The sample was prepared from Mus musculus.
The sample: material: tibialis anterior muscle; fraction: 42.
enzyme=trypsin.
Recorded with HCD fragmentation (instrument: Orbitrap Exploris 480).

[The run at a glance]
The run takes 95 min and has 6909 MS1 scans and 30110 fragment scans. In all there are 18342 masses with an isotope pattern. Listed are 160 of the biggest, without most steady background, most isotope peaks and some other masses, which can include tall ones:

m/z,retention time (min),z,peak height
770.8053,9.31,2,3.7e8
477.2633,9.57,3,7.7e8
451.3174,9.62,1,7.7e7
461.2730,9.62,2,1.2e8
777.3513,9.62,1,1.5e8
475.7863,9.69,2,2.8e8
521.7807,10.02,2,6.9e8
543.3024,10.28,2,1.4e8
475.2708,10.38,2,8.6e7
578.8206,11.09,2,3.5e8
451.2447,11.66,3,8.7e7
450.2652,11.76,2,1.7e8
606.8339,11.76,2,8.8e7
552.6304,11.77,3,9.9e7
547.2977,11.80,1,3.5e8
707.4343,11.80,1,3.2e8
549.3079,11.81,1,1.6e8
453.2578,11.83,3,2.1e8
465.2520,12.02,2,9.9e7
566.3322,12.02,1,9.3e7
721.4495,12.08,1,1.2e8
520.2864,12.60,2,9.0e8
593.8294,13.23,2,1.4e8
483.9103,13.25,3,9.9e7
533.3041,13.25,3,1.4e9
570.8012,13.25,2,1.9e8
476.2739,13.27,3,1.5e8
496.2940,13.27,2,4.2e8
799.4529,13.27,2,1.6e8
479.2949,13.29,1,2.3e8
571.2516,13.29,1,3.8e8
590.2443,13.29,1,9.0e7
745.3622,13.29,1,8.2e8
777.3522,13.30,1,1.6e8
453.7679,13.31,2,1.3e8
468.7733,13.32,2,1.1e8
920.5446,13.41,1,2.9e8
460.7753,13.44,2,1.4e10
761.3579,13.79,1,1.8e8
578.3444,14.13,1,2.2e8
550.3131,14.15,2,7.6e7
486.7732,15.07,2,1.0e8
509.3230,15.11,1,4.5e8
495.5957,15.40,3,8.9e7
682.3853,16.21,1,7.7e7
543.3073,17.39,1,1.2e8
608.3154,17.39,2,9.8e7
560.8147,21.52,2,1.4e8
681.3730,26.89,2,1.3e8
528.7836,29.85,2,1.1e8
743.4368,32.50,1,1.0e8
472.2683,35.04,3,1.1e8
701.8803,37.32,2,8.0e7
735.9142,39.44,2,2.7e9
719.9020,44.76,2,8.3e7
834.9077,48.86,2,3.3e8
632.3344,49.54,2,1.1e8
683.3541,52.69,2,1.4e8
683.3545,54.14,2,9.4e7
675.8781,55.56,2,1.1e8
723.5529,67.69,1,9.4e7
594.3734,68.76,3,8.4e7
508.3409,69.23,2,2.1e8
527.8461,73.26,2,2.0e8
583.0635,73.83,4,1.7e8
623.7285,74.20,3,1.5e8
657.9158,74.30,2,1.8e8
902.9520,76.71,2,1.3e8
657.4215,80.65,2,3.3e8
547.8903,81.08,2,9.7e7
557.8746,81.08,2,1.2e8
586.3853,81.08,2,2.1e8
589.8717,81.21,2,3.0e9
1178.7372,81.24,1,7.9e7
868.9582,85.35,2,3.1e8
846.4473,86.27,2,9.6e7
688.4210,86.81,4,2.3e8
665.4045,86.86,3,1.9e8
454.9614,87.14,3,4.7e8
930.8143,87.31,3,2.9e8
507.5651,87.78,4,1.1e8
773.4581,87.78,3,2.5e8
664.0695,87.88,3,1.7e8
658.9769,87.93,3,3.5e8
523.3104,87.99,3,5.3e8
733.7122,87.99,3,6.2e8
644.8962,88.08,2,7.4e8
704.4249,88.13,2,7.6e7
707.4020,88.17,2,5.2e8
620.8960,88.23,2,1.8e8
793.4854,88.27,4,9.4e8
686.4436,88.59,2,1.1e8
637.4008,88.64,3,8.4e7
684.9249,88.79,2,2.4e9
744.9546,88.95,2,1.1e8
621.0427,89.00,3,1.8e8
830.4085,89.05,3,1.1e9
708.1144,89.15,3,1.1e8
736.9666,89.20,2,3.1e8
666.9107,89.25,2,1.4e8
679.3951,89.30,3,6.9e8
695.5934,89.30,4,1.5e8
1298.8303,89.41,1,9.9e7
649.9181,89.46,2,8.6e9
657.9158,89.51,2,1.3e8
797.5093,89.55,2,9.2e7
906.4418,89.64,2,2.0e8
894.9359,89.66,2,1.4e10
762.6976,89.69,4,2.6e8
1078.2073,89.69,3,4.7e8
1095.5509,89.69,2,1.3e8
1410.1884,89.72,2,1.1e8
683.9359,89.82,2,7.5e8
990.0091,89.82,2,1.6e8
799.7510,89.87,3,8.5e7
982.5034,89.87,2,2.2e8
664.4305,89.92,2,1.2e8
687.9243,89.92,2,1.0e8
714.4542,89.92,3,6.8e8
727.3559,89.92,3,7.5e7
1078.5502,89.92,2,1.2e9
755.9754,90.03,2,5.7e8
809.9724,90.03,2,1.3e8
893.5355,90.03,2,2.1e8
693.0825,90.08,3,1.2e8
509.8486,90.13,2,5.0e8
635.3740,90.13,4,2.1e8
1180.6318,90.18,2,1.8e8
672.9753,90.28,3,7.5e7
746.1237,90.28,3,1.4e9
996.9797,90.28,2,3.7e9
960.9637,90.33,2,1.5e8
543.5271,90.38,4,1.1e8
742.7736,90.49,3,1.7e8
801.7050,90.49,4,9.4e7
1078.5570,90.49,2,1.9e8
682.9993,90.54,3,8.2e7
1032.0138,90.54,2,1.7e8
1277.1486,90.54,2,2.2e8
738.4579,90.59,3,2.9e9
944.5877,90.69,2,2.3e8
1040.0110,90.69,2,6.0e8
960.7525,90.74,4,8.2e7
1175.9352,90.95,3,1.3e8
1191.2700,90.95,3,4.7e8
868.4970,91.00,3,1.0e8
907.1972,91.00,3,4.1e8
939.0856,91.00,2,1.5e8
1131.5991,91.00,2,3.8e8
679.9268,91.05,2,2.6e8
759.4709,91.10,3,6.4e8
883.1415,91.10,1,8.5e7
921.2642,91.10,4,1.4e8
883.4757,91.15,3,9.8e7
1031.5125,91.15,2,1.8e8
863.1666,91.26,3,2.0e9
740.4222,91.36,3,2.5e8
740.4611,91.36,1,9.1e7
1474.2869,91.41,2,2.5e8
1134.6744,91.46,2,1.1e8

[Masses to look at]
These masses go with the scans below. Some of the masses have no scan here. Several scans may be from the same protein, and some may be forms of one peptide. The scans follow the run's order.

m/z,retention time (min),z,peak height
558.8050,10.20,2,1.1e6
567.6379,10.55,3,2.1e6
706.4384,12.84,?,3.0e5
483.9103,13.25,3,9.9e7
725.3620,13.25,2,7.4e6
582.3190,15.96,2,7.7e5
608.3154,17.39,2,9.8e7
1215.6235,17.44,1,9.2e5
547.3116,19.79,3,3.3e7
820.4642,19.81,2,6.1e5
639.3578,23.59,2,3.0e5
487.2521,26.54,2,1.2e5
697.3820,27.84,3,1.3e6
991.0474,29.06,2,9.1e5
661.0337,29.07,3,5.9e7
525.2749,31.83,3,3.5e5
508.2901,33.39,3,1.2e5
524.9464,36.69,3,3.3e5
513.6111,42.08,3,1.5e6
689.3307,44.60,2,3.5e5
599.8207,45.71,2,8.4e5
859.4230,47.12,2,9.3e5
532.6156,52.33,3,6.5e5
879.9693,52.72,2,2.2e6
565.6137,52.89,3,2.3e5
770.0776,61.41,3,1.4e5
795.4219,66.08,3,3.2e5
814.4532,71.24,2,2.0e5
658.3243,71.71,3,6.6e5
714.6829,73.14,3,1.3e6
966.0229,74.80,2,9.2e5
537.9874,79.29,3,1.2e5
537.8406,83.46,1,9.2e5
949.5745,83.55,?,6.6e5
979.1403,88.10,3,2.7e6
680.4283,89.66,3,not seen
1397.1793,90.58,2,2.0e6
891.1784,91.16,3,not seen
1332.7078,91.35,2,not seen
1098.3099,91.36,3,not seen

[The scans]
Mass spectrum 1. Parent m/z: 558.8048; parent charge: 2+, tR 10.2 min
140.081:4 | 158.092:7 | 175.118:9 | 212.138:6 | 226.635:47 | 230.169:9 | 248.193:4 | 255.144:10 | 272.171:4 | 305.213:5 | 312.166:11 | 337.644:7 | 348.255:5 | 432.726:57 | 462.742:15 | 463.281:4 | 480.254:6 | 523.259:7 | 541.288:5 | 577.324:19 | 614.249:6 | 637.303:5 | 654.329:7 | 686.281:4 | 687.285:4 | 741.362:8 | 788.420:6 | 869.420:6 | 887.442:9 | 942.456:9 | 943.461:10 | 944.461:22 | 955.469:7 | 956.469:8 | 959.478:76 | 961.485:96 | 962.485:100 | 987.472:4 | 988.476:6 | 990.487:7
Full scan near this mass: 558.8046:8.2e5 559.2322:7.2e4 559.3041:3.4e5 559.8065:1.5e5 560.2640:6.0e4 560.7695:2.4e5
Identified fragments: y1-NH3+ 158.092 | y1+ 175.118 | y2-NH3+ 255.144 | y2+ 272.171 | tag ion 305.213 | y3-NH3+ 312.166 | a1+ 348.255 | b2+ 463.281 | y6-NH3+ 523.259 | b4+ 577.324 | y8-NH3+ 637.303 | y8+ 654.329 | y9+ 741.362 | b7+ 788.420
ID: [TMTpro]-ASGGPGGGPR (prob. 99%)
Source protein: Elongator complex protein 4 (Elp4, Q9ER73)

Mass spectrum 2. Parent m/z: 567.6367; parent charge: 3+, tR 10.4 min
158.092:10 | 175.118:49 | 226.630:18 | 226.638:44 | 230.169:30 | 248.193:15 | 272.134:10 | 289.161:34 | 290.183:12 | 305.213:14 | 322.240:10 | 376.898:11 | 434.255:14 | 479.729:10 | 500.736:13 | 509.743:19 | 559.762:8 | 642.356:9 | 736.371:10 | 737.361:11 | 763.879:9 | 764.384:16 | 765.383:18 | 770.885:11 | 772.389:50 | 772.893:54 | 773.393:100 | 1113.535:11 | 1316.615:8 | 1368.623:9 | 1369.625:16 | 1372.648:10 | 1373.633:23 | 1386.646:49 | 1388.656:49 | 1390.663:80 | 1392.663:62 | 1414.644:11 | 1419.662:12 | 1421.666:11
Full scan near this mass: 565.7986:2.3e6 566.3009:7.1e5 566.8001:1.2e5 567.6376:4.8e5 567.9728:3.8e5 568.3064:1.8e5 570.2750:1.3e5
Identified fragments: y1-NH3+ 158.092 | y1+ 175.118 | y2-NH3+ 272.134 | y2+ 289.161 | tag ion 305.213 | b1+ 434.255 | b6++ 642.356 | b4+ 737.361
ID: [TMTpro]-ESSENK[TMTpro]ENR (prob. 99%)
Source protein: Ubiquitin-associated protein 2 (Ubap2, Q91VX2)

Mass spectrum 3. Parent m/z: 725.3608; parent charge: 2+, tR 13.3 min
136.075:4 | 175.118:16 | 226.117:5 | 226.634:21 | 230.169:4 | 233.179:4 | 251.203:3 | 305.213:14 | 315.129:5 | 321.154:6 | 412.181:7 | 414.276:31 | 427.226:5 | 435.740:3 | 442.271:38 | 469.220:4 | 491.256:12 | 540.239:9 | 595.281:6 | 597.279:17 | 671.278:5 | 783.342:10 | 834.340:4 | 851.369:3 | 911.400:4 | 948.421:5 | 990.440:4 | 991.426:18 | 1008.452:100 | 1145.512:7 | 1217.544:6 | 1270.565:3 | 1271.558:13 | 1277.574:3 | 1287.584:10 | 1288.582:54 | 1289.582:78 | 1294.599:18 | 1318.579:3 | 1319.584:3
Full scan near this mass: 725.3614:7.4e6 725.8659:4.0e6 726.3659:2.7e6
Identified fragments: imm(Y) 136.075 | y1+ 175.118 | int(PQ) 226.117 | tag ion 305.213 | int(QGE) 315.129 | y2-NH3+ 321.154 | int(PQGE) 412.181 | a1+ 414.276 | b5++ 427.226 | b1+ 442.271 | y3+ 469.220 | b6++ 491.256 | int(PQGEQ) 540.239 | y4+ 597.279 | int(PQGEQM) 671.278 | y6+ 783.342 | y7+ 911.400 | y8-H2O+ 990.440 | y8-NH3+ 991.426 | y8+ 1008.452
ID: [TMTpro]-HPQGEQMYR (prob. 99%)
Source protein: Plectin (Plec, Q9QXS1)

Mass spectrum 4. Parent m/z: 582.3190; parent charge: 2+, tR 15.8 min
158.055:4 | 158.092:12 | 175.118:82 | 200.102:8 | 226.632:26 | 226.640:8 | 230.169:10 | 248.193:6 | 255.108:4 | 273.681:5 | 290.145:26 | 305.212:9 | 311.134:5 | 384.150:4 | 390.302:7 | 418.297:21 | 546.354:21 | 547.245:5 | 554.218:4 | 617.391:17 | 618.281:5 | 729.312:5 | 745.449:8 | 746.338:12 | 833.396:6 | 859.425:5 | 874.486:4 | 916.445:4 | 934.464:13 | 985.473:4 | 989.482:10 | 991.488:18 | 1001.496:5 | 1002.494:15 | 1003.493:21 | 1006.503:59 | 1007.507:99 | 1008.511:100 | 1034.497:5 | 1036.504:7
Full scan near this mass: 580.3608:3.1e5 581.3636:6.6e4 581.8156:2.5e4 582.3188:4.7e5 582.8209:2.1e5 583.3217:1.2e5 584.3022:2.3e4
Identified fragments: y1-NH3+ 158.092 | y1+ 175.118 | y2+ 290.145 | tag ion 305.212 | a1+ 390.302 | b1+ 418.297 | b2+ 546.354 | y4+ 547.245 | b3+ 617.391 | y5+ 618.281 | y6-NH3+ 729.312 | b4+ 745.449 | y6+ 746.338 | b5+ 874.486
ID: [TMTpro]-IQAQEDR (prob. 99%)
Source protein: Mitochondrial import inner membrane translocase subunit TIM16 (Pam16, Q9CQV1)

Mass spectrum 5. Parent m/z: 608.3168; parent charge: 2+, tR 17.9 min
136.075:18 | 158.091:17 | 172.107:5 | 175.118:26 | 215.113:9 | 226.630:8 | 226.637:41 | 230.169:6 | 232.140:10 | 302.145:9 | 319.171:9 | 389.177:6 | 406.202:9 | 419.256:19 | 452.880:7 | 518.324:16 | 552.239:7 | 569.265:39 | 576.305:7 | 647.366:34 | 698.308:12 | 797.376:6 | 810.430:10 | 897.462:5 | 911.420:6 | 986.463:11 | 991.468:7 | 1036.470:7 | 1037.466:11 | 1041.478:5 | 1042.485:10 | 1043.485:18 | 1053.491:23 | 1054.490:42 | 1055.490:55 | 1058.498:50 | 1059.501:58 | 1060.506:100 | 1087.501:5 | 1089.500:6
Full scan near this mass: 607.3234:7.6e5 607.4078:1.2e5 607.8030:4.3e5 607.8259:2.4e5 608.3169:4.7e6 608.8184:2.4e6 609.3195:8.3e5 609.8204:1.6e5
Identified fragments: imm(Y) 136.075 | y1-NH3+ 158.091 | y1+ 175.118 | y2-NH3+ 215.113 | y2+ 232.140 | y3-NH3+ 302.145 | y3+ 319.171 | y4-NH3+ 389.177 | y4+ 406.202 | b1+ 419.256 | b2+ 518.324 | y5-NH3+ 552.239 | y5+ 569.265 | b3+ 647.366 | y6+ 698.308 | y7+ 797.376 | b4+ 810.430 | b5+ 897.462
ID: [TMTpro]-NVEYSSGR (prob. 99%)
Source protein: C->U-editing enzyme APOBEC-2 (Apobec2, Q9WV35)

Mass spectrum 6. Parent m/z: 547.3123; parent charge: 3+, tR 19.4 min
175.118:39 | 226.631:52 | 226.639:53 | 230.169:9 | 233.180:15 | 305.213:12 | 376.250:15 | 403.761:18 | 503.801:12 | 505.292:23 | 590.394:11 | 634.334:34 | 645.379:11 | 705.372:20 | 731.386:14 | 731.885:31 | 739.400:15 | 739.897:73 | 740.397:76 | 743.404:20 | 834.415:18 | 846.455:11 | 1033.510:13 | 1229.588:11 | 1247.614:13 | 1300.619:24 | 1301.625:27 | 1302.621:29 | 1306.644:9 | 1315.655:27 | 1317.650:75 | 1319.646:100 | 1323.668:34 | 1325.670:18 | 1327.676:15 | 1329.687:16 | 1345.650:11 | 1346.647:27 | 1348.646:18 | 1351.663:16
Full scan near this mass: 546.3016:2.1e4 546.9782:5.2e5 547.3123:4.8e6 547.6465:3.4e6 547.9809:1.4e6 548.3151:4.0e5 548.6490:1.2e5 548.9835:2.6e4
Identified fragments: y1+ 175.118 | tag ion 305.213 | b1+ 376.250 | y4++ 403.761 | y6++ 503.801 | b2+ 505.292 | y2-NH3+ 590.394 | b3+ 634.334 | b4+ 705.372 | b5+ 834.415 | b7+ 1033.510
ID: [TMTpro]-AEEAEAQK[TMTpro]R (prob. 99%)
Source protein: Plectin (Plec, Q9QXS1)

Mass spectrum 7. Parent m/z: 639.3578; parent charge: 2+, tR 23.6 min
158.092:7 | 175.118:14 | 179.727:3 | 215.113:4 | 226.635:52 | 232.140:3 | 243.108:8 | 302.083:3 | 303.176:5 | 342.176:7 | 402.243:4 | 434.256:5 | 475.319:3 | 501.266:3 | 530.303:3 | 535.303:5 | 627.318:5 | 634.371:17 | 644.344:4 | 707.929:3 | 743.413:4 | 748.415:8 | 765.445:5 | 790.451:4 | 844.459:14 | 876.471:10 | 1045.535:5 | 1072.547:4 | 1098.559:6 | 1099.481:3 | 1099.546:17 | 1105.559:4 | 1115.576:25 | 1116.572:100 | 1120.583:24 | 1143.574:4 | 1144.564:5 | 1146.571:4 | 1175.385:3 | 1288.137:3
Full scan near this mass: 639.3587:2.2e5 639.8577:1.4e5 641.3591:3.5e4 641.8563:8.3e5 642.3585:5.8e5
Identified fragments: y1-NH3+ 158.092 | y1+ 175.118 | y2-NH3+ 215.113 | y2+ 232.140 | y3+ 303.176 | int(VNQ) 342.176 | y4+ 402.243 | b1+ 434.256 | y5+ 530.303 | b2+ 535.303 | y6-NH3+ 627.318 | b3+ 634.371 | y6+ 644.344 | y7+ 743.413 | b4+ 748.415 | y8+ 844.459 | b5+ 876.471
ID: [TMTpro]-ETVNQVAGR (prob. 99%)
Source protein: Hemicentin-2 (Hmcn2, A2AJ76)

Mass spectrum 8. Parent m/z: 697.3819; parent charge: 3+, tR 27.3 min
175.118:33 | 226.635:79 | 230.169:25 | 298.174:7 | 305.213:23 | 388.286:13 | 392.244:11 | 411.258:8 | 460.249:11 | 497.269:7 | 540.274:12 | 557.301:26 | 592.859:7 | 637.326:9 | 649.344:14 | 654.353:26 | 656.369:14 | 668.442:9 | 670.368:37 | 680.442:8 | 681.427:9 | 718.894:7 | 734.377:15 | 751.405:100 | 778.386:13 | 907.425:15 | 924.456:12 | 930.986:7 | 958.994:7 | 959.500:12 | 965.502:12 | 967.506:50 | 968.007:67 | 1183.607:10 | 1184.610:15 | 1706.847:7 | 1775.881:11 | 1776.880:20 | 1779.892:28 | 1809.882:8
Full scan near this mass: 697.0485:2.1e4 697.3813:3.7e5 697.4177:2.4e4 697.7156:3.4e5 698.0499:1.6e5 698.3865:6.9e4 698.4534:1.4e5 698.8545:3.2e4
Identified fragments: y1+ 175.118 | tag ion 305.213 | b1+ 392.244 | y4+ 460.249 | y5-NH3+ 540.274 | y5+ 557.301 | y6-NH3+ 637.326 | b3+ 649.344 | y6+ 654.353 | b6++ 670.368 | b7++ 718.894 | y7-NH3+ 734.377 | y7+ 751.405 | b4+ 778.386 | b5+ 907.425
ID: [TMTpro]-SQEEEK[TMTpro]PPPPSTR (prob. 99%)
Source protein: Alpha-protein kinase 3 (Alpk3, Q924C5)

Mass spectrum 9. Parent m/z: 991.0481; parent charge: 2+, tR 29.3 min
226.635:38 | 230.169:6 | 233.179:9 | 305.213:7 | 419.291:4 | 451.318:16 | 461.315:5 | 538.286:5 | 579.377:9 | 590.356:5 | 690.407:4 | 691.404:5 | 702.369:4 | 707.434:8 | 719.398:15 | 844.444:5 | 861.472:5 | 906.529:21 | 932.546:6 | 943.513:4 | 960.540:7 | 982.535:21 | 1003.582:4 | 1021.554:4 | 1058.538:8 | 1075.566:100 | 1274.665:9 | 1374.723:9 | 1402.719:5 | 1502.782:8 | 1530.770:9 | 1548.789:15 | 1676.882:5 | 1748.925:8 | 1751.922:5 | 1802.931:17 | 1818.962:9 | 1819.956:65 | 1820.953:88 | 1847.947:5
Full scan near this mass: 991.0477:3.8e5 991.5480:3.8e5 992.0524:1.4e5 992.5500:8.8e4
Identified fragments: tag ion 305.213 | y1+ 451.318 | b1+ 461.315 | b7++ 538.286 | y2+ 579.377 | b2+ 590.356 | y3-NH3+ 690.407 | a3+ 691.404 | b3-NH3+ 702.369 | y3+ 707.434 | b3+ 719.398 | b5-NH3+ 844.444 | b5+ 861.472 | y5+ 906.529 | a6+ 932.546 | b6-NH3+ 943.513 | b6+ 960.540 | prec-NH3++ 982.535 | y6+ 1021.554 | b7-NH3+ 1058.538 | b7+ 1075.566 | b9+ 1274.665 | y10-NH3+ 1374.723 | b10+ 1402.719 | y11-H2O+ 1502.782 | b11+ 1530.770
ID: [TMTpro]-REEAAVDAQQQK[TMTpro] (prob. 99%)
Source protein: Plectin (Plec, Q9QXS1)

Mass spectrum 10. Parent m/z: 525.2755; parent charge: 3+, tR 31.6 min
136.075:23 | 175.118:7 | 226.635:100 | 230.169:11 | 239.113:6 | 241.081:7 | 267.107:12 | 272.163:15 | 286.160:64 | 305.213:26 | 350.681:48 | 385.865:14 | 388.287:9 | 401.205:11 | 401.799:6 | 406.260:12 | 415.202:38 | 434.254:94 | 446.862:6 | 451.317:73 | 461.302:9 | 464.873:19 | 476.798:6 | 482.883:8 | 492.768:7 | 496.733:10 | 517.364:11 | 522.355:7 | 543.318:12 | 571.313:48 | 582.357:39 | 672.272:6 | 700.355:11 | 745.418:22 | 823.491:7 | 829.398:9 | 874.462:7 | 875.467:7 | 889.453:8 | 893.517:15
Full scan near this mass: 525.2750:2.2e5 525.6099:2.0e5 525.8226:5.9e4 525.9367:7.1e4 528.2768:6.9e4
Identified fragments: imm(Y) 136.075 | int(HE-CO) 239.113 | int(HE) 267.107 | b2++ 286.160 | tag ion 305.213 | b3++ 350.681 | a1+ 406.260 | b4++ 415.202 | b1+ 434.254 | y1+ 451.317 | b5++ 496.733 | a2+ 543.318 | b2+ 571.313 | y2+ 582.357 | b3+ 700.355 | y3+ 745.418 | b4+ 829.398 | y4+ 874.462 | y4+ 13C 875.467
ID: [TMTpro]-EHEEYMK[TMTpro] (prob. 99%)
Source protein: Protein-L-isoaspartate O-methyltransferase domain-containing protein 2 (Pcmtd2, Q8BHD8)

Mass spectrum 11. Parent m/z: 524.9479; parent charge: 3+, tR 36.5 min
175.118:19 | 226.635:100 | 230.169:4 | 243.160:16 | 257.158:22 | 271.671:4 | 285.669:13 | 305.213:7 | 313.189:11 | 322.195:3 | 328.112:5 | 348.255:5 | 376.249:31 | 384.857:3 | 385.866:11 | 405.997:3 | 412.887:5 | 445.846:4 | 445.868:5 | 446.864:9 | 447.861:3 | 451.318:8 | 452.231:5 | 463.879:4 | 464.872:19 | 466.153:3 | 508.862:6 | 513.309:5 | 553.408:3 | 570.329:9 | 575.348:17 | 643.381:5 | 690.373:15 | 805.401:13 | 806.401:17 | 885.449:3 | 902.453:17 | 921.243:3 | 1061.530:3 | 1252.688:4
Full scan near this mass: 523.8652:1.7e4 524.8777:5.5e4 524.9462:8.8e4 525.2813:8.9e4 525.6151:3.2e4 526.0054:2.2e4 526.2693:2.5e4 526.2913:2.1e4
Identified fragments: y1+ 175.118 | b2++ 257.158 | b3++ 285.669 | tag ion 305.213 | int(PDD) 328.112 | a1+ 348.255 | b1+ 376.249 | b2+ 513.309 | b3+ 570.329 | y5+ 575.348 | y6+ 690.373 | y7+ 805.401 | y8+ 902.453
ID: [TMTpro]-AHGTPDDSSLLR (prob. 99%)
Source protein: Myomegalin (Pde4dip, Q80YT7)

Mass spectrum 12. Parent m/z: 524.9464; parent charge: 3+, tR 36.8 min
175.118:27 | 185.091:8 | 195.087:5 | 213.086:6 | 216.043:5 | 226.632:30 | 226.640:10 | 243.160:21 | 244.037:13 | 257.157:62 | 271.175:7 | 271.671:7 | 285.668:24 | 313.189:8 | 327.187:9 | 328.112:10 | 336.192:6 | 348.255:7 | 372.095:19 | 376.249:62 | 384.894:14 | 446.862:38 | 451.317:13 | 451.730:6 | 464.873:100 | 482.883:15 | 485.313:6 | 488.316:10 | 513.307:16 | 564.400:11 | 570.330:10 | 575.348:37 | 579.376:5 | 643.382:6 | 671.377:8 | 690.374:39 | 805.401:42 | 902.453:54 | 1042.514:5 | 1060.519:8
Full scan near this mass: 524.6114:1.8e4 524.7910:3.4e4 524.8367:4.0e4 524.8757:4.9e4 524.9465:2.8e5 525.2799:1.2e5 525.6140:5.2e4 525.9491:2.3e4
The same precursor as scan 11 and at about the same time. Shared peaks include that scan's b2++, b3+, b3++, y1+, y5+, y6+, y7+ and y8+.
Identified fragments: y1+ 175.118 | int(PD-CO) 185.091 | int(HG) 195.087 | int(PD) 213.086 | b2++ 257.157 | y2-NH3+ 271.175 | b3++ 285.668 | b4-H2O++ 327.187 | int(PDD) 328.112 | b4++ 336.192 | a1+ 348.255 | b1+ 376.249 | y8++ 451.730 | a2+ 485.313 | y4+ 488.316 | b2+ 513.307 | b3+ 570.330 | y5+ 575.348 | a4+ 643.382 | b4+ 671.377 | y6+ 690.374 | y7+ 805.401 | y8+ 902.453 | y10-H2O+ 1042.514 | y10+ 1060.519
ID: [TMTpro]-AHGTPDDSSLLR (prob. 99%)
Source protein: Myomegalin (Pde4dip, Q80YT7)

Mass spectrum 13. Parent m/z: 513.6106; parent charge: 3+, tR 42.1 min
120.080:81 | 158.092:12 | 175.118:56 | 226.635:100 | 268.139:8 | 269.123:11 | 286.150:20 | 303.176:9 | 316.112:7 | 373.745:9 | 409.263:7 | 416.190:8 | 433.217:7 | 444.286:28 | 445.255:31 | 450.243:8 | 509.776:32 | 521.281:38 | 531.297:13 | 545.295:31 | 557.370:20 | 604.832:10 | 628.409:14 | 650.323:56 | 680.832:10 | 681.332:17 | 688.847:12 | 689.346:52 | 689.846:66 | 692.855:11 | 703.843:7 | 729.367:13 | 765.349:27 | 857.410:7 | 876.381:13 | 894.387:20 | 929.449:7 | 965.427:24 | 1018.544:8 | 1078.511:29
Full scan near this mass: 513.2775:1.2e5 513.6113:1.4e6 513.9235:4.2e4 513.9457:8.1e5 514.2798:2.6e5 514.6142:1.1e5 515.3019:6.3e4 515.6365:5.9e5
Identified fragments: imm(F) 120.080 | y1-NH3+ 158.092 | y1+ 175.118 | y2-NH3+ 286.150 | y2+ 303.176 | int(AED) 316.112 | y3-NH3+ 433.217 | b5++ 445.255 | y3+ 450.243 | b6++ 509.776 | y4+ 521.281 | b7++ 545.295 | b2-NH3+ 557.370 | b3-NH3+ 628.409 | y5+ 650.323 | y6+ 765.349 | y7-H2O+ 876.381 | y7+ 894.387 | y8+ 965.427 | b6+ 1018.544 | y9+ 1078.511
ID: [TMTpro]-RLAEDEAFQR (prob. 99%)
Source protein: Plectin (Plec, Q9QXS1)

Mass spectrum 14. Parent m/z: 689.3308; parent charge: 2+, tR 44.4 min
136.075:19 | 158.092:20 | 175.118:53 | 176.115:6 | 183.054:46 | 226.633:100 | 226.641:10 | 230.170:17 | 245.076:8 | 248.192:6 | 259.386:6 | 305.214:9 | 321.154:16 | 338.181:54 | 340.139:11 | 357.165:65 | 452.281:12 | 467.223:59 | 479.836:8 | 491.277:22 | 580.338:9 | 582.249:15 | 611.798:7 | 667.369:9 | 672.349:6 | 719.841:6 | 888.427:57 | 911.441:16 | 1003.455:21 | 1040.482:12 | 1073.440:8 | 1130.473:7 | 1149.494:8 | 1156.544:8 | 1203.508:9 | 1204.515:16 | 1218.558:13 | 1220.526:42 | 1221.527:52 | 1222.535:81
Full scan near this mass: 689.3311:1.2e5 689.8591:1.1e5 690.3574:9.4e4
Identified fragments: imm(Y) 136.075 | y1-NH3+ 158.092 | y1+ 175.118 | tag ion 305.214 | y2-NH3+ 321.154 | y2+ 338.181 | b1+ 452.281 | y3+ 467.223 | b2+ 580.338 | y4+ 582.249 | b3+ 667.369 | b5+ 911.441 | b6+ 1040.482
ID: [TMTpro]-FQSEDEYR (prob. 99%)
Source protein: Junction-mediating and regulatory protein (Jmy, A0A0R4J0V4)

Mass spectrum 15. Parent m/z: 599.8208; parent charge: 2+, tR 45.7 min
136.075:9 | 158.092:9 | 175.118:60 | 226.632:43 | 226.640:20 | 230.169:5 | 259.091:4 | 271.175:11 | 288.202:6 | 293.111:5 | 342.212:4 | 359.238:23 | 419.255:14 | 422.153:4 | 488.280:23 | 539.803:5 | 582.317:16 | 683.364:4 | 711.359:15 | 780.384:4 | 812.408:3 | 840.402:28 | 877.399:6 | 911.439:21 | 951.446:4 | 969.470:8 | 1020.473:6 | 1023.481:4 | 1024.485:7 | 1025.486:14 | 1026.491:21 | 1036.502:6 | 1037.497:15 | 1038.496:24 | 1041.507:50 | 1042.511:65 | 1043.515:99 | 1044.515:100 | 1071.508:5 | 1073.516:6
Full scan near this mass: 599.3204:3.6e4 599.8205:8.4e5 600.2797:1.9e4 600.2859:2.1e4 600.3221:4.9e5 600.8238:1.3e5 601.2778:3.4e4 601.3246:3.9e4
Identified fragments: imm(Y) 136.075 | y1-NH3+ 158.092 | y1+ 175.118 | y2-NH3+ 271.175 | y2+ 288.202 | y3-NH3+ 342.212 | y3+ 359.238 | b1+ 419.255 | int(YEE) 422.153 | y4+ 488.280 | b2+ 582.317 | a3+ 683.364 | b3+ 711.359 | y6+ 780.384 | a4+ 812.408 | b4+ 840.402 | b5+ 911.439
ID: [TMTpro]-NYEEALR (prob. 99%)
Source protein: Vacuolar protein sorting-associated protein 4A (Vps4a, Q8VEJ9)

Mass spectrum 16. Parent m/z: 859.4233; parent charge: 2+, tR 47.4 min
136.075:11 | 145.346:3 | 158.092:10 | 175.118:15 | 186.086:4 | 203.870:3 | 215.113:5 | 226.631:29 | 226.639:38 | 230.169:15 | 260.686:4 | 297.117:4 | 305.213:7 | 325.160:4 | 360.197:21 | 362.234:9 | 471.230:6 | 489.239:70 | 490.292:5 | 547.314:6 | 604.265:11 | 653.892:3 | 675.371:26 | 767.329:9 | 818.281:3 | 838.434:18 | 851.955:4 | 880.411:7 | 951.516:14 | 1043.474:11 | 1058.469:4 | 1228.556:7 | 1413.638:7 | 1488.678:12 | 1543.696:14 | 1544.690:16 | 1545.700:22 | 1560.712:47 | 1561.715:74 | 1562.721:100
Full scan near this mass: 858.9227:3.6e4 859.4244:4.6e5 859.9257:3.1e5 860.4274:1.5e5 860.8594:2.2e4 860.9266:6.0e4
Identified fragments: imm(Y) 136.075 | y1-NH3+ 158.092 | y1+ 175.118 | int(QG) 186.086 | y2-NH3+ 215.113 | tag ion 305.213 | y3+ 360.197 | b1+ 362.234 | y4-H2O+ 471.230 | y4+ 489.239 | b2+ 490.292 | b3+ 547.314 | y5+ 604.265 | b4+ 675.371 | y6+ 767.329 | b5+ 838.434 | y7+ 880.411 | b6+ 951.516 | y8+ 1043.474 | y10+ 1228.556
ID: [TMTpro]-GQGQYLYDEQGR (prob. 99%)
Source protein: 5-phosphohydroxy-L-lysine phospho-lyase (Phykpl, Q8R1K4)

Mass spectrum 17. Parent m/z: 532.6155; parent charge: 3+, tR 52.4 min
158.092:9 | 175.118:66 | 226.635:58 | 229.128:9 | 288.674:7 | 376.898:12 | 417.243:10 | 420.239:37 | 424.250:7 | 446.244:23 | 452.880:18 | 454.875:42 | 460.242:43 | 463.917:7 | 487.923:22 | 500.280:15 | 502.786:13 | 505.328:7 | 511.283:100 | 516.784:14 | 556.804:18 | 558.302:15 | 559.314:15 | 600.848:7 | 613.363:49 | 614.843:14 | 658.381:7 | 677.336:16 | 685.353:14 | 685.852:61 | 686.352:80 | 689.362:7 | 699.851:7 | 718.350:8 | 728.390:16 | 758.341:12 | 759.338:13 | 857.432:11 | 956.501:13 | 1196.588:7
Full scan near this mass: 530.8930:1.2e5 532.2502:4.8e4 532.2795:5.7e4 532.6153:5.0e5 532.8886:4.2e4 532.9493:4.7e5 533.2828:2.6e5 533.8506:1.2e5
Identified fragments: y1-NH3+ 158.092 | y1+ 175.118 | b2++ 288.674 | y3+ 417.243 | b1+ 420.239 | b5++ 460.242 | y4-CH4SO+ 500.280 | prec-CH4SO+++ 511.283 | b6++ 516.784 | b2-NH3+ 559.314 | y5-CH4SO+ 613.363 | b3-NH3+ 658.381 | y6-CH4SO+ 728.390 | y7-CH4SO+ 857.432 | y8-CH4SO+ 956.501
ID: [TMTpro]-DRVEDLM[Oxidation]LER (prob. 99%)
Source protein: Laminin subunit beta-1 (Lamb1, P02469)

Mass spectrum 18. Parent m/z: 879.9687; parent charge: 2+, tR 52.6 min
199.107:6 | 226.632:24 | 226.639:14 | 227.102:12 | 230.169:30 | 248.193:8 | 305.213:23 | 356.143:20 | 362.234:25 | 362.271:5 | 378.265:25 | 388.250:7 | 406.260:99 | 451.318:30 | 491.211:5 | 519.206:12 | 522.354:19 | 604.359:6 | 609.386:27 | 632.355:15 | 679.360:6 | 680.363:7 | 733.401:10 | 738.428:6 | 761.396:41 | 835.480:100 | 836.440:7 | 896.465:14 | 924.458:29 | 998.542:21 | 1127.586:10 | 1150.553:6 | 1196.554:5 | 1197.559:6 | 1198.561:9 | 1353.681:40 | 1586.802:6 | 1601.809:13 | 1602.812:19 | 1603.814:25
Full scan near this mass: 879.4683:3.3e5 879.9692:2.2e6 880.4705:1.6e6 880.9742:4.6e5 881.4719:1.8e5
Identified fragments: int(PE-CO) 199.107 | int(PE) 227.102 | tag ion 305.213 | int(PEE) 356.143 | a1+ 378.265 | b1+ 406.260 | y1+ 451.318 | int(PEEY) 519.206 | y2+ 522.354 | a3+ 604.359 | y3+ 609.386 | b3+ 632.355 | a4+ 733.401 | y4+ 738.428 | b4+ 761.396 | y5+ 835.480 | a5+ 896.465 | b5+ 924.458 | y6+ 998.542 | y7+ 1127.586 | b7+ 1150.553 | y9+ 1353.681
ID: [TMTpro]-TPEEYPESAK[TMTpro] (prob. 99%)
Source protein: N(G),N(G)-dimethylarginine dimethylaminohydrolase 1 (Ddah1, Q9CWS0)

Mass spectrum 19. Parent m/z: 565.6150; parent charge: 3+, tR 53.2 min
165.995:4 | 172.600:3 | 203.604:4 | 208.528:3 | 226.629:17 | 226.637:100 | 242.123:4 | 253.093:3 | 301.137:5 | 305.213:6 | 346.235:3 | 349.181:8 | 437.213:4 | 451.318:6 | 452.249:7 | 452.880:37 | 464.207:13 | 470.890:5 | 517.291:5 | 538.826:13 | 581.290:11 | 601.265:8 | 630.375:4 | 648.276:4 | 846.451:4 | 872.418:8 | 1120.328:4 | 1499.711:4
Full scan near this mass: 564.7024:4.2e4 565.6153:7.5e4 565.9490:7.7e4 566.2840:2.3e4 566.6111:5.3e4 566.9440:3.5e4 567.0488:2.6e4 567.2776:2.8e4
Identified fragments: y5++ 301.137 | tag ion 305.213 | y3+ 349.181 | int(ALHD) 437.213 | b1+ 452.249 | y4+ 464.207 | b2-CH4SO+ 517.291 | b2+ 581.290 | y5+ 601.265 | b3-CH4SO+ 630.375 | b5-CH4SO+ 846.451 | y8+ 872.418
ID: [TMTpro]-M[Oxidation]ELESALHDSSR (prob. 95%)
Source protein: Glypican-1 (Gpc1, Q9QZF2)

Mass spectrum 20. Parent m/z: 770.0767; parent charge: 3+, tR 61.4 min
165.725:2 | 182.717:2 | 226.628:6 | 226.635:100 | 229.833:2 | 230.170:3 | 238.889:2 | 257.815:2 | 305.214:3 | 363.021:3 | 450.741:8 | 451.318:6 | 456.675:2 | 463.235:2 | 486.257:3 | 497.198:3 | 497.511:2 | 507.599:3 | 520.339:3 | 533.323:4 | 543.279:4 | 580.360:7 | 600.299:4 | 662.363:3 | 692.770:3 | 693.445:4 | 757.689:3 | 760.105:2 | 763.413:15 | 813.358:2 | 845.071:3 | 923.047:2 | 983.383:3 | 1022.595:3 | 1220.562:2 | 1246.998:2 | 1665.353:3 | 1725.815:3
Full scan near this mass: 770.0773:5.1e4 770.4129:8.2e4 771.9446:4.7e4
Identified fragments: tag ion 305.214 | b5++ 450.741 | y1+ 451.318 | b6++ 486.257 | b2+ 533.323 | b7++ 543.279 | y2+ 580.360 | b8++ 600.299 | b3+ 662.363 | y3+ 693.445 | b4+ 763.413 | y6+ 1022.595
ID: [TMTpro]-EVETHANNSSIELEK[TMTpro] (prob. 99%)
Source protein: Serine/threonine-protein kinase TAO3 (Taok3, Q8BYC6)

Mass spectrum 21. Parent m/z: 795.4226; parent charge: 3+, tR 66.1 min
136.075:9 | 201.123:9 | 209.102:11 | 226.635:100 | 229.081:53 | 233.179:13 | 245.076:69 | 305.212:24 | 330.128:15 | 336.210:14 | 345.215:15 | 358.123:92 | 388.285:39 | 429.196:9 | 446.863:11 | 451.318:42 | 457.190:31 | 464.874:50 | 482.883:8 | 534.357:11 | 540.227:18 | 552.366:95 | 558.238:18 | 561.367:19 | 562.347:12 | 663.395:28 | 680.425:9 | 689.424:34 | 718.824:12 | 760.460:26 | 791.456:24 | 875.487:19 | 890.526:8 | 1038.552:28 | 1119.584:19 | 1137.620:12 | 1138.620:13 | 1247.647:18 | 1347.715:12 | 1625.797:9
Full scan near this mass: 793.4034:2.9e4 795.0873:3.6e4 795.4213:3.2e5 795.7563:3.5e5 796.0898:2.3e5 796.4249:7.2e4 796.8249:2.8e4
Identified fragments: imm(Y) 136.075 | int(VT) 201.123 | int(AH) 209.102 | b2+ 229.081 | int(DE) 245.076 | tag ion 305.212 | a3+ 330.128 | y3-H2O++ 336.210 | y3++ 345.215 | b3+ 358.123 | a4+ 429.196 | y1+ 451.318 | b4+ 457.190 | y2-H2O+ 534.357 | b5-H2O+ 540.227 | y2+ 552.366 | b5+ 558.238 | int(K[TMTpro]Q) 561.367 | int(EK[TMTpro]) 562.347 | int(TEK[TMTpro]) 663.395 | y3+ 689.424 | y4+ 760.460 | int(TEK[TMTpro]Q) 791.456 | y5+ 875.487 | y6+ 1038.552 | b7+ 1119.584 | y7+ 1137.620 | y7+ 13C 1138.620 | b8+ 1247.647
ID: [Acetyl]-ADEVTEK[TMTpro]QVYDAHTK[TMTpro] (prob. 99%)
Source protein: Caveolin-1 (Cav1, P49817)

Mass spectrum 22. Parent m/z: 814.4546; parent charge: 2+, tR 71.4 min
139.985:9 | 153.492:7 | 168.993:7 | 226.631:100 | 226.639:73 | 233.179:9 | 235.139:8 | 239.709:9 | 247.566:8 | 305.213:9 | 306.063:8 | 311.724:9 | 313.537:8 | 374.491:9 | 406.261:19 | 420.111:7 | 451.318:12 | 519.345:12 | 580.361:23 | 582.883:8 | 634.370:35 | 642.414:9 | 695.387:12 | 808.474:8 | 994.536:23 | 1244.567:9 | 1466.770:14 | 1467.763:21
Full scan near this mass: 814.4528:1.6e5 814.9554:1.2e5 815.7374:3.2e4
Identified fragments: tag ion 305.213 | b1+ 406.261 | y1+ 451.318 | b2+ 519.345 | y2+ 580.361 | b3+ 634.370 | y3+ 695.387 | y4+ 808.474 | y6+ 994.536
ID: [TMTpro]-TLDGELDEK[TMTpro] (prob. 98%)
Source protein: Laminin subunit beta-1 (Lamb1, P02469)

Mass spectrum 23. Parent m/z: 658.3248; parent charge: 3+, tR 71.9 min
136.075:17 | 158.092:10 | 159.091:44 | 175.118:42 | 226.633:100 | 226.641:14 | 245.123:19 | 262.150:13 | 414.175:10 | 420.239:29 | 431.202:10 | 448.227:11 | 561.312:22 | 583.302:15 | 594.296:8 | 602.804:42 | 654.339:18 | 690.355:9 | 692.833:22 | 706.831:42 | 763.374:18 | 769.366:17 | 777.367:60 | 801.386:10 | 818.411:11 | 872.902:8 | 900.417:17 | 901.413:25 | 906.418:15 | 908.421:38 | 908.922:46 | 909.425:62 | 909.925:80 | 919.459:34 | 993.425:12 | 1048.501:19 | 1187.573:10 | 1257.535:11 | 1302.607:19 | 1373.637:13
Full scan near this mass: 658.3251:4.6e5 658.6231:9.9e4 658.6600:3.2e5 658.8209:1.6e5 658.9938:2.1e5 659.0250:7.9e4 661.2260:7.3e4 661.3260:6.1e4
Identified fragments: imm(Y) 136.075 | y1-NH3+ 158.092 | imm(W) 159.091 | y1+ 175.118 | y2-NH3+ 245.123 | y2+ 262.150 | b1+ 420.239 | y3-NH3+ 431.202 | y3+ 448.227 | y4+ 561.312 | b2+ 583.302 | y9-NH3++ 594.296 | y9++ 602.804 | b3+ 654.339 | y5+ 690.355 | b9++ 706.831 | b10++ 763.374 | b4+ 769.366 | y12++ 777.367 | y6-NH3+ 801.386 | y6+ 818.411 | y7+ 919.459 | y8+ 1048.501 | y9-NH3+ 1187.573 | y10-NH3+ 1302.607 | y11-NH3+ 1373.637
ID: [TMTpro]-DYADRETQELWSR (prob. 99%)
Source protein: Fructosamine-3-kinase (Fn3k, Q9ER35)

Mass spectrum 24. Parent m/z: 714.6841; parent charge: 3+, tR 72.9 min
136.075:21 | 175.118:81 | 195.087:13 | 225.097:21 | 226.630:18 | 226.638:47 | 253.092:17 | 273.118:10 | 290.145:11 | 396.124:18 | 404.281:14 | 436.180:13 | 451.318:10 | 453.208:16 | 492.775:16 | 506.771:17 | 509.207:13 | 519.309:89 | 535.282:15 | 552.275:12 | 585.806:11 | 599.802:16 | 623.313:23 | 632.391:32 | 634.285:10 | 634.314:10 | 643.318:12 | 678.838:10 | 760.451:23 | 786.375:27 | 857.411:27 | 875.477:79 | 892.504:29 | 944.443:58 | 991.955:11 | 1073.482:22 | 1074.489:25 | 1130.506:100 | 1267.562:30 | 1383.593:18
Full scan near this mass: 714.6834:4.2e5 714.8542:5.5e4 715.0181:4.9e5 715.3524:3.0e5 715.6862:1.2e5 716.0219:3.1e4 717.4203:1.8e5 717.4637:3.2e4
Identified fragments: imm(Y) 136.075 | y1+ 175.118 | int(HG) 195.087 | int(DH-CO) 225.097 | int(DH) 253.092 | y2-NH3+ 273.118 | y2+ 290.145 | b1+ 404.281 | y3-NH3+ 436.180 | y3+ 453.208 | b6++ 506.771 | b2+ 519.309 | b7++ 535.282 | y4+ 552.275 | b8++ 599.802 | y5+ 623.313 | b3+ 632.391 | y11++ 634.285 | b9-H2O++ 634.314 | b9++ 643.318 | b10++ 678.838 | b4+ 760.451 | y6+ 786.375 | y7+ 857.411 | b5+ 875.477 | y8+ 944.443 | y9+ 1073.482 | y9+ 13C 1074.489 | y10+ 1130.506 | y11+ 1267.562
ID: [TMTpro]-VDLQDHGESAYAVYDR (prob. 99%)
Source protein: Tenascin (Tnc, Q80YX1)

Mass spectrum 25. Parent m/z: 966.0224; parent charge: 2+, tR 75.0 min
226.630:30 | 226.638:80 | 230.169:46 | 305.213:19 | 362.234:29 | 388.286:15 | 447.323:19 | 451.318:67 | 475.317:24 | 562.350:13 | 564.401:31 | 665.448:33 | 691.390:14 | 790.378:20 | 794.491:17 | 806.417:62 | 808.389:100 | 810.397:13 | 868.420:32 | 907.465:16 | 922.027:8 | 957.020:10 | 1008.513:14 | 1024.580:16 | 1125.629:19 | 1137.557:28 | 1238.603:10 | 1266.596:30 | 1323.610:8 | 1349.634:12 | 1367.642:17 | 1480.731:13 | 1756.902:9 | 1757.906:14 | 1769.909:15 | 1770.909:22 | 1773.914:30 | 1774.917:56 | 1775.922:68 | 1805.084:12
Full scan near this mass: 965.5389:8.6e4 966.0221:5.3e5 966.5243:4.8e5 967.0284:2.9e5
Identified fragments: tag ion 305.213 | b1+ 362.234 | a2+ 447.323 | y1+ 451.318 | b2+ 475.317 | b3+ 562.350 | y2+ 564.401 | y3+ 665.448 | b4+ 691.390 | y4+ 794.491 | b5+ 806.417 | b6+ 907.465 | prec-H2O++ 957.020 | b7+ 1008.513 | y6+ 1024.580 | y7+ 1125.629 | b8+ 1137.557 | a9+ 1238.603 | b9+ 1266.596 | b10-H2O+ 1349.634 | b10+ 1367.642 | b11+ 1480.731
ID: [TMTpro]-GLSEDTTEETLK[TMTpro] (prob. 99%)
Source protein: Nucleolin (Ncl, P09405)

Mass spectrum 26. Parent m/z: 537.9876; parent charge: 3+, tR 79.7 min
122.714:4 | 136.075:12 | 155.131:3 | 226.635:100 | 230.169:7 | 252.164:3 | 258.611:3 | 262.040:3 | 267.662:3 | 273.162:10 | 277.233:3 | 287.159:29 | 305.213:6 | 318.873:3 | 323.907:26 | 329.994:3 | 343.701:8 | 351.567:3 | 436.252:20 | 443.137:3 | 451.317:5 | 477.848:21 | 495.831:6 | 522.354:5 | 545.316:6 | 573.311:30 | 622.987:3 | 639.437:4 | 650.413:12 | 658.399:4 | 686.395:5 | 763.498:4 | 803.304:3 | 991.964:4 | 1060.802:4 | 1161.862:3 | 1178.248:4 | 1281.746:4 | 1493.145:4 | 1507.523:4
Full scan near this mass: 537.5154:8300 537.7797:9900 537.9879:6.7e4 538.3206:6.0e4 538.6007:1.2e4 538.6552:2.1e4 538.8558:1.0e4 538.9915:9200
Identified fragments: imm(Y) 136.075 | b2++ 287.159 | tag ion 305.213 | b3++ 343.701 | b1+ 436.252 | y1+ 451.317 | y2+ 522.354 | a2+ 545.316 | b2+ 573.311 | y4+ 650.413 | a3+ 658.399 | b3+ 686.395 | y5+ 763.498
ID: [TMTpro]-MHLYLGAAK[TMTpro] (prob. 99%)
Source protein: Acetyl-CoA carboxylase 2 (Acacb, E9Q4Z2) (or a close relative)

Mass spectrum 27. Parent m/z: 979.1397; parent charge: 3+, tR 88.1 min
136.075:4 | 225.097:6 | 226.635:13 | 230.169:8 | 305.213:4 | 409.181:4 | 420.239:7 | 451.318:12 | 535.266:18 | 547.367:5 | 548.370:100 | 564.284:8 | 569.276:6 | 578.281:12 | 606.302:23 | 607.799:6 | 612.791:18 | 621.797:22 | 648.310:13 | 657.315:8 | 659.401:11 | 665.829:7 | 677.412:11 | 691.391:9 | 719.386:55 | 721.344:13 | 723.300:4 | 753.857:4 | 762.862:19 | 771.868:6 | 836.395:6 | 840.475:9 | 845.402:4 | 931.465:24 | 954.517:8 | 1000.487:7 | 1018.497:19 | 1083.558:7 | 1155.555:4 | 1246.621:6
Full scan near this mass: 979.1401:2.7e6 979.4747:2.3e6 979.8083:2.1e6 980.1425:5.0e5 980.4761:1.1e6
Identified fragments: imm(Y) 136.075 | int(SH) 225.097 | tag ion 305.213 | b1+ 420.239 | y1+ 451.318 | b2+ 535.266 | y2+ 548.370 | b8-H2O++ 569.276 | b8++ 578.281 | b3+ 606.302 | b9-H2O++ 612.791 | b9++ 621.797 | b10-H2O++ 648.310 | b10++ 657.315 | y3-H2O+ 659.401 | y3+ 677.412 | a4+ 691.391 | b4+ 719.386 | b11++ 721.344 | b12-H2O++ 762.862 | b12++ 771.868 | b13-H2O++ 836.395 | y4+ 840.475 | b13++ 845.402 | b6+ 931.465 | y5+ 954.517 | b7-H2O+ 1000.487 | b7+ 1018.497 | y6+ 1083.558 | b8+ 1155.555 | y7+ 1246.621
ID: [TMTpro]-DDALPDSHSAQTFYENYEPK[TMTpro] (prob. 99%)
Source protein: Phosphorylase b kinase gamma catalytic chain, skeletal muscle/heart isoform (Phkg1, P07934)

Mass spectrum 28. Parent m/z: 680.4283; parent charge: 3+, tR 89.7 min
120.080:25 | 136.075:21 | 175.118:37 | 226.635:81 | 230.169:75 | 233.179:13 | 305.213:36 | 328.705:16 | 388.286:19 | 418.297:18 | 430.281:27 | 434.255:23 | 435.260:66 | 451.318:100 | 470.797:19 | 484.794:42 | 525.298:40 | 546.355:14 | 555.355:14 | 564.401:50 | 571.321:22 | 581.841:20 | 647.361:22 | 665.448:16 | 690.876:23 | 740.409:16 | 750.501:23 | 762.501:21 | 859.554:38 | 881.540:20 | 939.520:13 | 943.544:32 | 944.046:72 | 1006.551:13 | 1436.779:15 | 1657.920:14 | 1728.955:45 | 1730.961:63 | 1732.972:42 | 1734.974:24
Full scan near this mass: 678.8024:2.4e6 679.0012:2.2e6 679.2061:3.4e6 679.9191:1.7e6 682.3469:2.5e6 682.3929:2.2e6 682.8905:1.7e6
Identified fragments: tag ion 305.213 | b3++ 328.705 | b1+ 418.297 | y5++ 430.281 | b5++ 435.260 | y1+ 451.318 | b6++ 484.794 | b2+ 555.355 | y2+ 564.401 | y3+ 665.448 | y4+ 762.501 | y5+ 859.554
ID: [TMTpro]-LHTVNVLVPPTIK[TMTpro] (prob. 99%)
Source protein: Hemicentin-2 (Hmcn2, A2AJ76)

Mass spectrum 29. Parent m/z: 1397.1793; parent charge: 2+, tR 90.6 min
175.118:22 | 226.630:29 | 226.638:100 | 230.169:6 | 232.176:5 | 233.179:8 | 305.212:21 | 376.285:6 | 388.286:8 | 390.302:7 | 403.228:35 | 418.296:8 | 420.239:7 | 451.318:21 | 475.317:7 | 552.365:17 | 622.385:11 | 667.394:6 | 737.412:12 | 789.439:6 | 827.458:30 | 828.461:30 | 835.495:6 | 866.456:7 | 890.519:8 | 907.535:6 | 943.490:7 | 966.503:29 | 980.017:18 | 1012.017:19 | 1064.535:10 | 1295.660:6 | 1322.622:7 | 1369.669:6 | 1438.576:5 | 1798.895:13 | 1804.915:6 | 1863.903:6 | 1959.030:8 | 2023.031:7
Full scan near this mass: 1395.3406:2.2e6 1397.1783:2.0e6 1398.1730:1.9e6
Identified fragments: tag ion 305.212 | y1+ 451.318 | b2+ 475.317 | y2+ 552.365 | b3+ 622.385 | y3+ 667.394 | b4+ 737.412 | b5+ 866.456 | y6+ 966.503 | y9+ 1295.660 | y14-CH4SO+ 1863.903
ID: [TMTpro]-GLFDEEM[Oxidation]NEILTDPSDDTK[TMTpro] (prob. 98%)
Source protein: Plectin (Plec, Q9QXS1)

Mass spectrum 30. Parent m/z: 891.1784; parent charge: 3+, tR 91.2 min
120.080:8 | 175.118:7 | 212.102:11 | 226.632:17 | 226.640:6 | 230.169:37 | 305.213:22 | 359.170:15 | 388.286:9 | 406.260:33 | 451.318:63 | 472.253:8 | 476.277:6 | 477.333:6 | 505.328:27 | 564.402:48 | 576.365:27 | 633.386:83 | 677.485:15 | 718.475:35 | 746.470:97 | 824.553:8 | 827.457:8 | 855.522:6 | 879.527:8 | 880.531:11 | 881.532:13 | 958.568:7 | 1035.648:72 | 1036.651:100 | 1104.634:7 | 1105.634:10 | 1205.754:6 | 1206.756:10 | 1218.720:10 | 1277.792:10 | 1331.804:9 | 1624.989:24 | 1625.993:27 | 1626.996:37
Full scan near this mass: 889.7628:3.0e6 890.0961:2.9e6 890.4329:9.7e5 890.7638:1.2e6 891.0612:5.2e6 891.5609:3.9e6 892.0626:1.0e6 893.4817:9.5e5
Identified fragments: imm(F) 120.080 | tag ion 305.213 | a2+ 477.333 | b2+ 505.328 | y2+ 564.402 | y5+ 855.522 | y7+ 1105.634
ID: [TMTpro]-VTYENLTTGIVAIHSGFK[TMTpro]L (prob. 60%)
Source protein: 2-methoxy-6-polyprenyl-1,4-benzoquinol methylase, mitochondrial (Coq5, Q9CXI0), if the peptide is right

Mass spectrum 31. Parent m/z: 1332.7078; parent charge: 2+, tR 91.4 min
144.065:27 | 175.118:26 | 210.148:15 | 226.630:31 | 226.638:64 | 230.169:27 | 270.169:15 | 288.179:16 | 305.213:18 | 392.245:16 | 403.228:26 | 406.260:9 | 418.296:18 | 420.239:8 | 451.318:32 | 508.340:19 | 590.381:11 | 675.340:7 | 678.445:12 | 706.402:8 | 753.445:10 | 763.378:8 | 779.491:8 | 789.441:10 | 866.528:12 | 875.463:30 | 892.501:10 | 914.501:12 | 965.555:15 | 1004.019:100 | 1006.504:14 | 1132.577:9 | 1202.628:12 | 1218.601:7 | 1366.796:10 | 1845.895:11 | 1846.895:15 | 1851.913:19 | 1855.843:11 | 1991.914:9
Identified fragments: tag ion 305.213 | b1+ 406.260 | y1+ 451.318 | y2+ 508.340 | b3+ 590.381 | b4+ 753.445 | b5+ 866.528 | y9-NH3+ 1006.504
ID: [TMTpro]-TLAYLFSGAAAAAEAESGGGGGK[TMTpro] (prob. 90%)
Source protein: Myosin-1 (Myh1, Q5SX40)

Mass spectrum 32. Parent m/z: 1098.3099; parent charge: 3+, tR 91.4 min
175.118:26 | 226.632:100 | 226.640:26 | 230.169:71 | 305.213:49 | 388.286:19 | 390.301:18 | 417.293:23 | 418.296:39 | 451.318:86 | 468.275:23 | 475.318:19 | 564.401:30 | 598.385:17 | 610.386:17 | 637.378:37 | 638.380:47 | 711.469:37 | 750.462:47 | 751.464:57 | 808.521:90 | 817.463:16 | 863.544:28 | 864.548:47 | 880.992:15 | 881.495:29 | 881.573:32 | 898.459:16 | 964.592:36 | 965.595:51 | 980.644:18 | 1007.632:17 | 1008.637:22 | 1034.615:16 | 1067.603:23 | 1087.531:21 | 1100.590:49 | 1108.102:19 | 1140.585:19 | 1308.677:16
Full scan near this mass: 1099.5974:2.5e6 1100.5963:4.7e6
Identified fragments: tag ion 305.213 | y1+ 451.318 | b1+ 468.275 | y2+ 564.401 | y3+ 711.469 | y5-NH3+ 864.548 | b10++ 880.992 | b10++ 13C 881.495 | y5+ 881.573 | y6+ 980.644 | b7+ 1087.531
ID: [TMTpro]-YNTFGEALK[TMTpro]QPDGIAVVGIFLK[TMTpro] (prob. 90%)
Source protein: Carbonic anhydrase 3 (Ca3, P16015)

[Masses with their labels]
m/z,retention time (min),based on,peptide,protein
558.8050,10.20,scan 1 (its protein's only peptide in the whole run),[TMTpro]-ASGGPGGGPR,Elp4 (rests on one peptide)
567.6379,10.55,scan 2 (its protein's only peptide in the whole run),[TMTpro]-ESSENK[TMTpro]ENR,Ubap2 (rests on one peptide)
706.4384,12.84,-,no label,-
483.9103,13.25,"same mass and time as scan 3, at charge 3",[TMTpro]-HPQGEQMYR,Plec
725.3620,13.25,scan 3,[TMTpro]-HPQGEQMYR,Plec
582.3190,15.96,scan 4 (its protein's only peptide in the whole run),[TMTpro]-IQAQEDR,Pam16 (rests on one peptide)
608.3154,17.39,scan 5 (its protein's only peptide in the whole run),[TMTpro]-NVEYSSGR,Apobec2 (rests on one peptide)
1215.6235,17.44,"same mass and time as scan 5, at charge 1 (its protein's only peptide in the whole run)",[TMTpro]-NVEYSSGR,Apobec2 (rests on one peptide)
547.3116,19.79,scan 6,[TMTpro]-AEEAEAQK[TMTpro]R,Plec
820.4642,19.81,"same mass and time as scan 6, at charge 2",[TMTpro]-AEEAEAQK[TMTpro]R,Plec
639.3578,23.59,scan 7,[TMTpro]-ETVNQVAGR,Hmcn2
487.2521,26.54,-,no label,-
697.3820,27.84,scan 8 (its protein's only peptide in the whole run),[TMTpro]-SQEEEK[TMTpro]PPPPSTR,Alpk3 (rests on one peptide)
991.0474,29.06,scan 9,[TMTpro]-REEAAVDAQQQK[TMTpro],Plec
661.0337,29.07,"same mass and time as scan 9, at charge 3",[TMTpro]-REEAAVDAQQQK[TMTpro],Plec
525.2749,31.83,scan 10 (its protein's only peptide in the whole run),[TMTpro]-EHEEYMK[TMTpro],Pcmtd2 (rests on one peptide)
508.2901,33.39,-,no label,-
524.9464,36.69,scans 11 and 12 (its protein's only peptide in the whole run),[TMTpro]-AHGTPDDSSLLR,Pde4dip (rests on one peptide)
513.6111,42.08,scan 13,[TMTpro]-RLAEDEAFQR,Plec
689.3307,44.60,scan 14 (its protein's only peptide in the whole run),[TMTpro]-FQSEDEYR,Jmy (rests on one peptide)
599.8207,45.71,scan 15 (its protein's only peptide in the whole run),[TMTpro]-NYEEALR,Vps4a (rests on one peptide)
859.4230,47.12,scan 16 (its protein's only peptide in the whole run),[TMTpro]-GQGQYLYDEQGR,Phykpl (rests on one peptide)
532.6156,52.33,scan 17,[TMTpro]-DRVEDLM[Oxidation]LER,Lamb1
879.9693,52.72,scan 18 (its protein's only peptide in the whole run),[TMTpro]-TPEEYPESAK[TMTpro],Ddah1 (rests on one peptide)
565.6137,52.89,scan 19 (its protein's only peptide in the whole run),[TMTpro]-M[Oxidation]ELESALHDSSR,Gpc1 (rests on one peptide)
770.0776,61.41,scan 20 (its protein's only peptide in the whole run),[TMTpro]-EVETHANNSSIELEK[TMTpro],Taok3 (rests on one peptide)
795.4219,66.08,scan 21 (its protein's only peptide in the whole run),[Acetyl]-ADEVTEK[TMTpro]QVYDAHTK[TMTpro],Cav1 (rests on one peptide)
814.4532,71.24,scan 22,[TMTpro]-TLDGELDEK[TMTpro],Lamb1
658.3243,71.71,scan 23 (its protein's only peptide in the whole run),[TMTpro]-DYADRETQELWSR,Fn3k (rests on one peptide)
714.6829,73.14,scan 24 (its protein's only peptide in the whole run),[TMTpro]-VDLQDHGESAYAVYDR,Tnc (rests on one peptide)
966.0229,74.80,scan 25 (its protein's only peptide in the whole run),[TMTpro]-GLSEDTTEETLK[TMTpro],Ncl (rests on one peptide)
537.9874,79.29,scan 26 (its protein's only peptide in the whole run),[TMTpro]-MHLYLGAAK[TMTpro],Acacb (or a close relative) (rests on one peptide)
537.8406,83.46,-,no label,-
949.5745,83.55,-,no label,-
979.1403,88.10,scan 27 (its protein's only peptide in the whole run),[TMTpro]-DDALPDSHSAQTFYENYEPK[TMTpro],Phkg1 (rests on one peptide)
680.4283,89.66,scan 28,[TMTpro]-LHTVNVLVPPTIK[TMTpro],Hmcn2
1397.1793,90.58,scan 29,[TMTpro]-GLFDEEM[Oxidation]NEILTDPSDDTK[TMTpro],Plec
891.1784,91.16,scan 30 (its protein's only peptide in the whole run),[TMTpro]-VTYENLTTGIVAIHSGFK[TMTpro]L (uncertain),"Coq5, if the peptide is right (rests on one peptide)"
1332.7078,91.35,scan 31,[TMTpro]-TLAYLFSGAAAAAEAESGGGGGK[TMTpro],Myh1
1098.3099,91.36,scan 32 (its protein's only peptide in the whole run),[TMTpro]-YNTFGEALK[TMTpro]QPDGIAVVGIFLK[TMTpro],Ca3 (rests on one peptide)

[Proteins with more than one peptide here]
- Scans 3, 6, 9, 13 and 29: 5 peptides of Plectin (Plec, Q9QXS1). These scans cover residues 612-620, 1549-1560, 1627-1635, 2013-2022 and 4214-4232 of its 4691 residues.
- Scans 7 and 28: 2 peptides of Hemicentin-2 (Hmcn2, A2AJ76). These scans cover residues 3166-3174 and 3336-3348 of its 5100 residues.
- Scans 17 and 22: 2 peptides of Laminin subunit beta-1 (Lamb1, P02469). These scans cover residues 1354-1363 and 1689-1697 of its 1786 residues.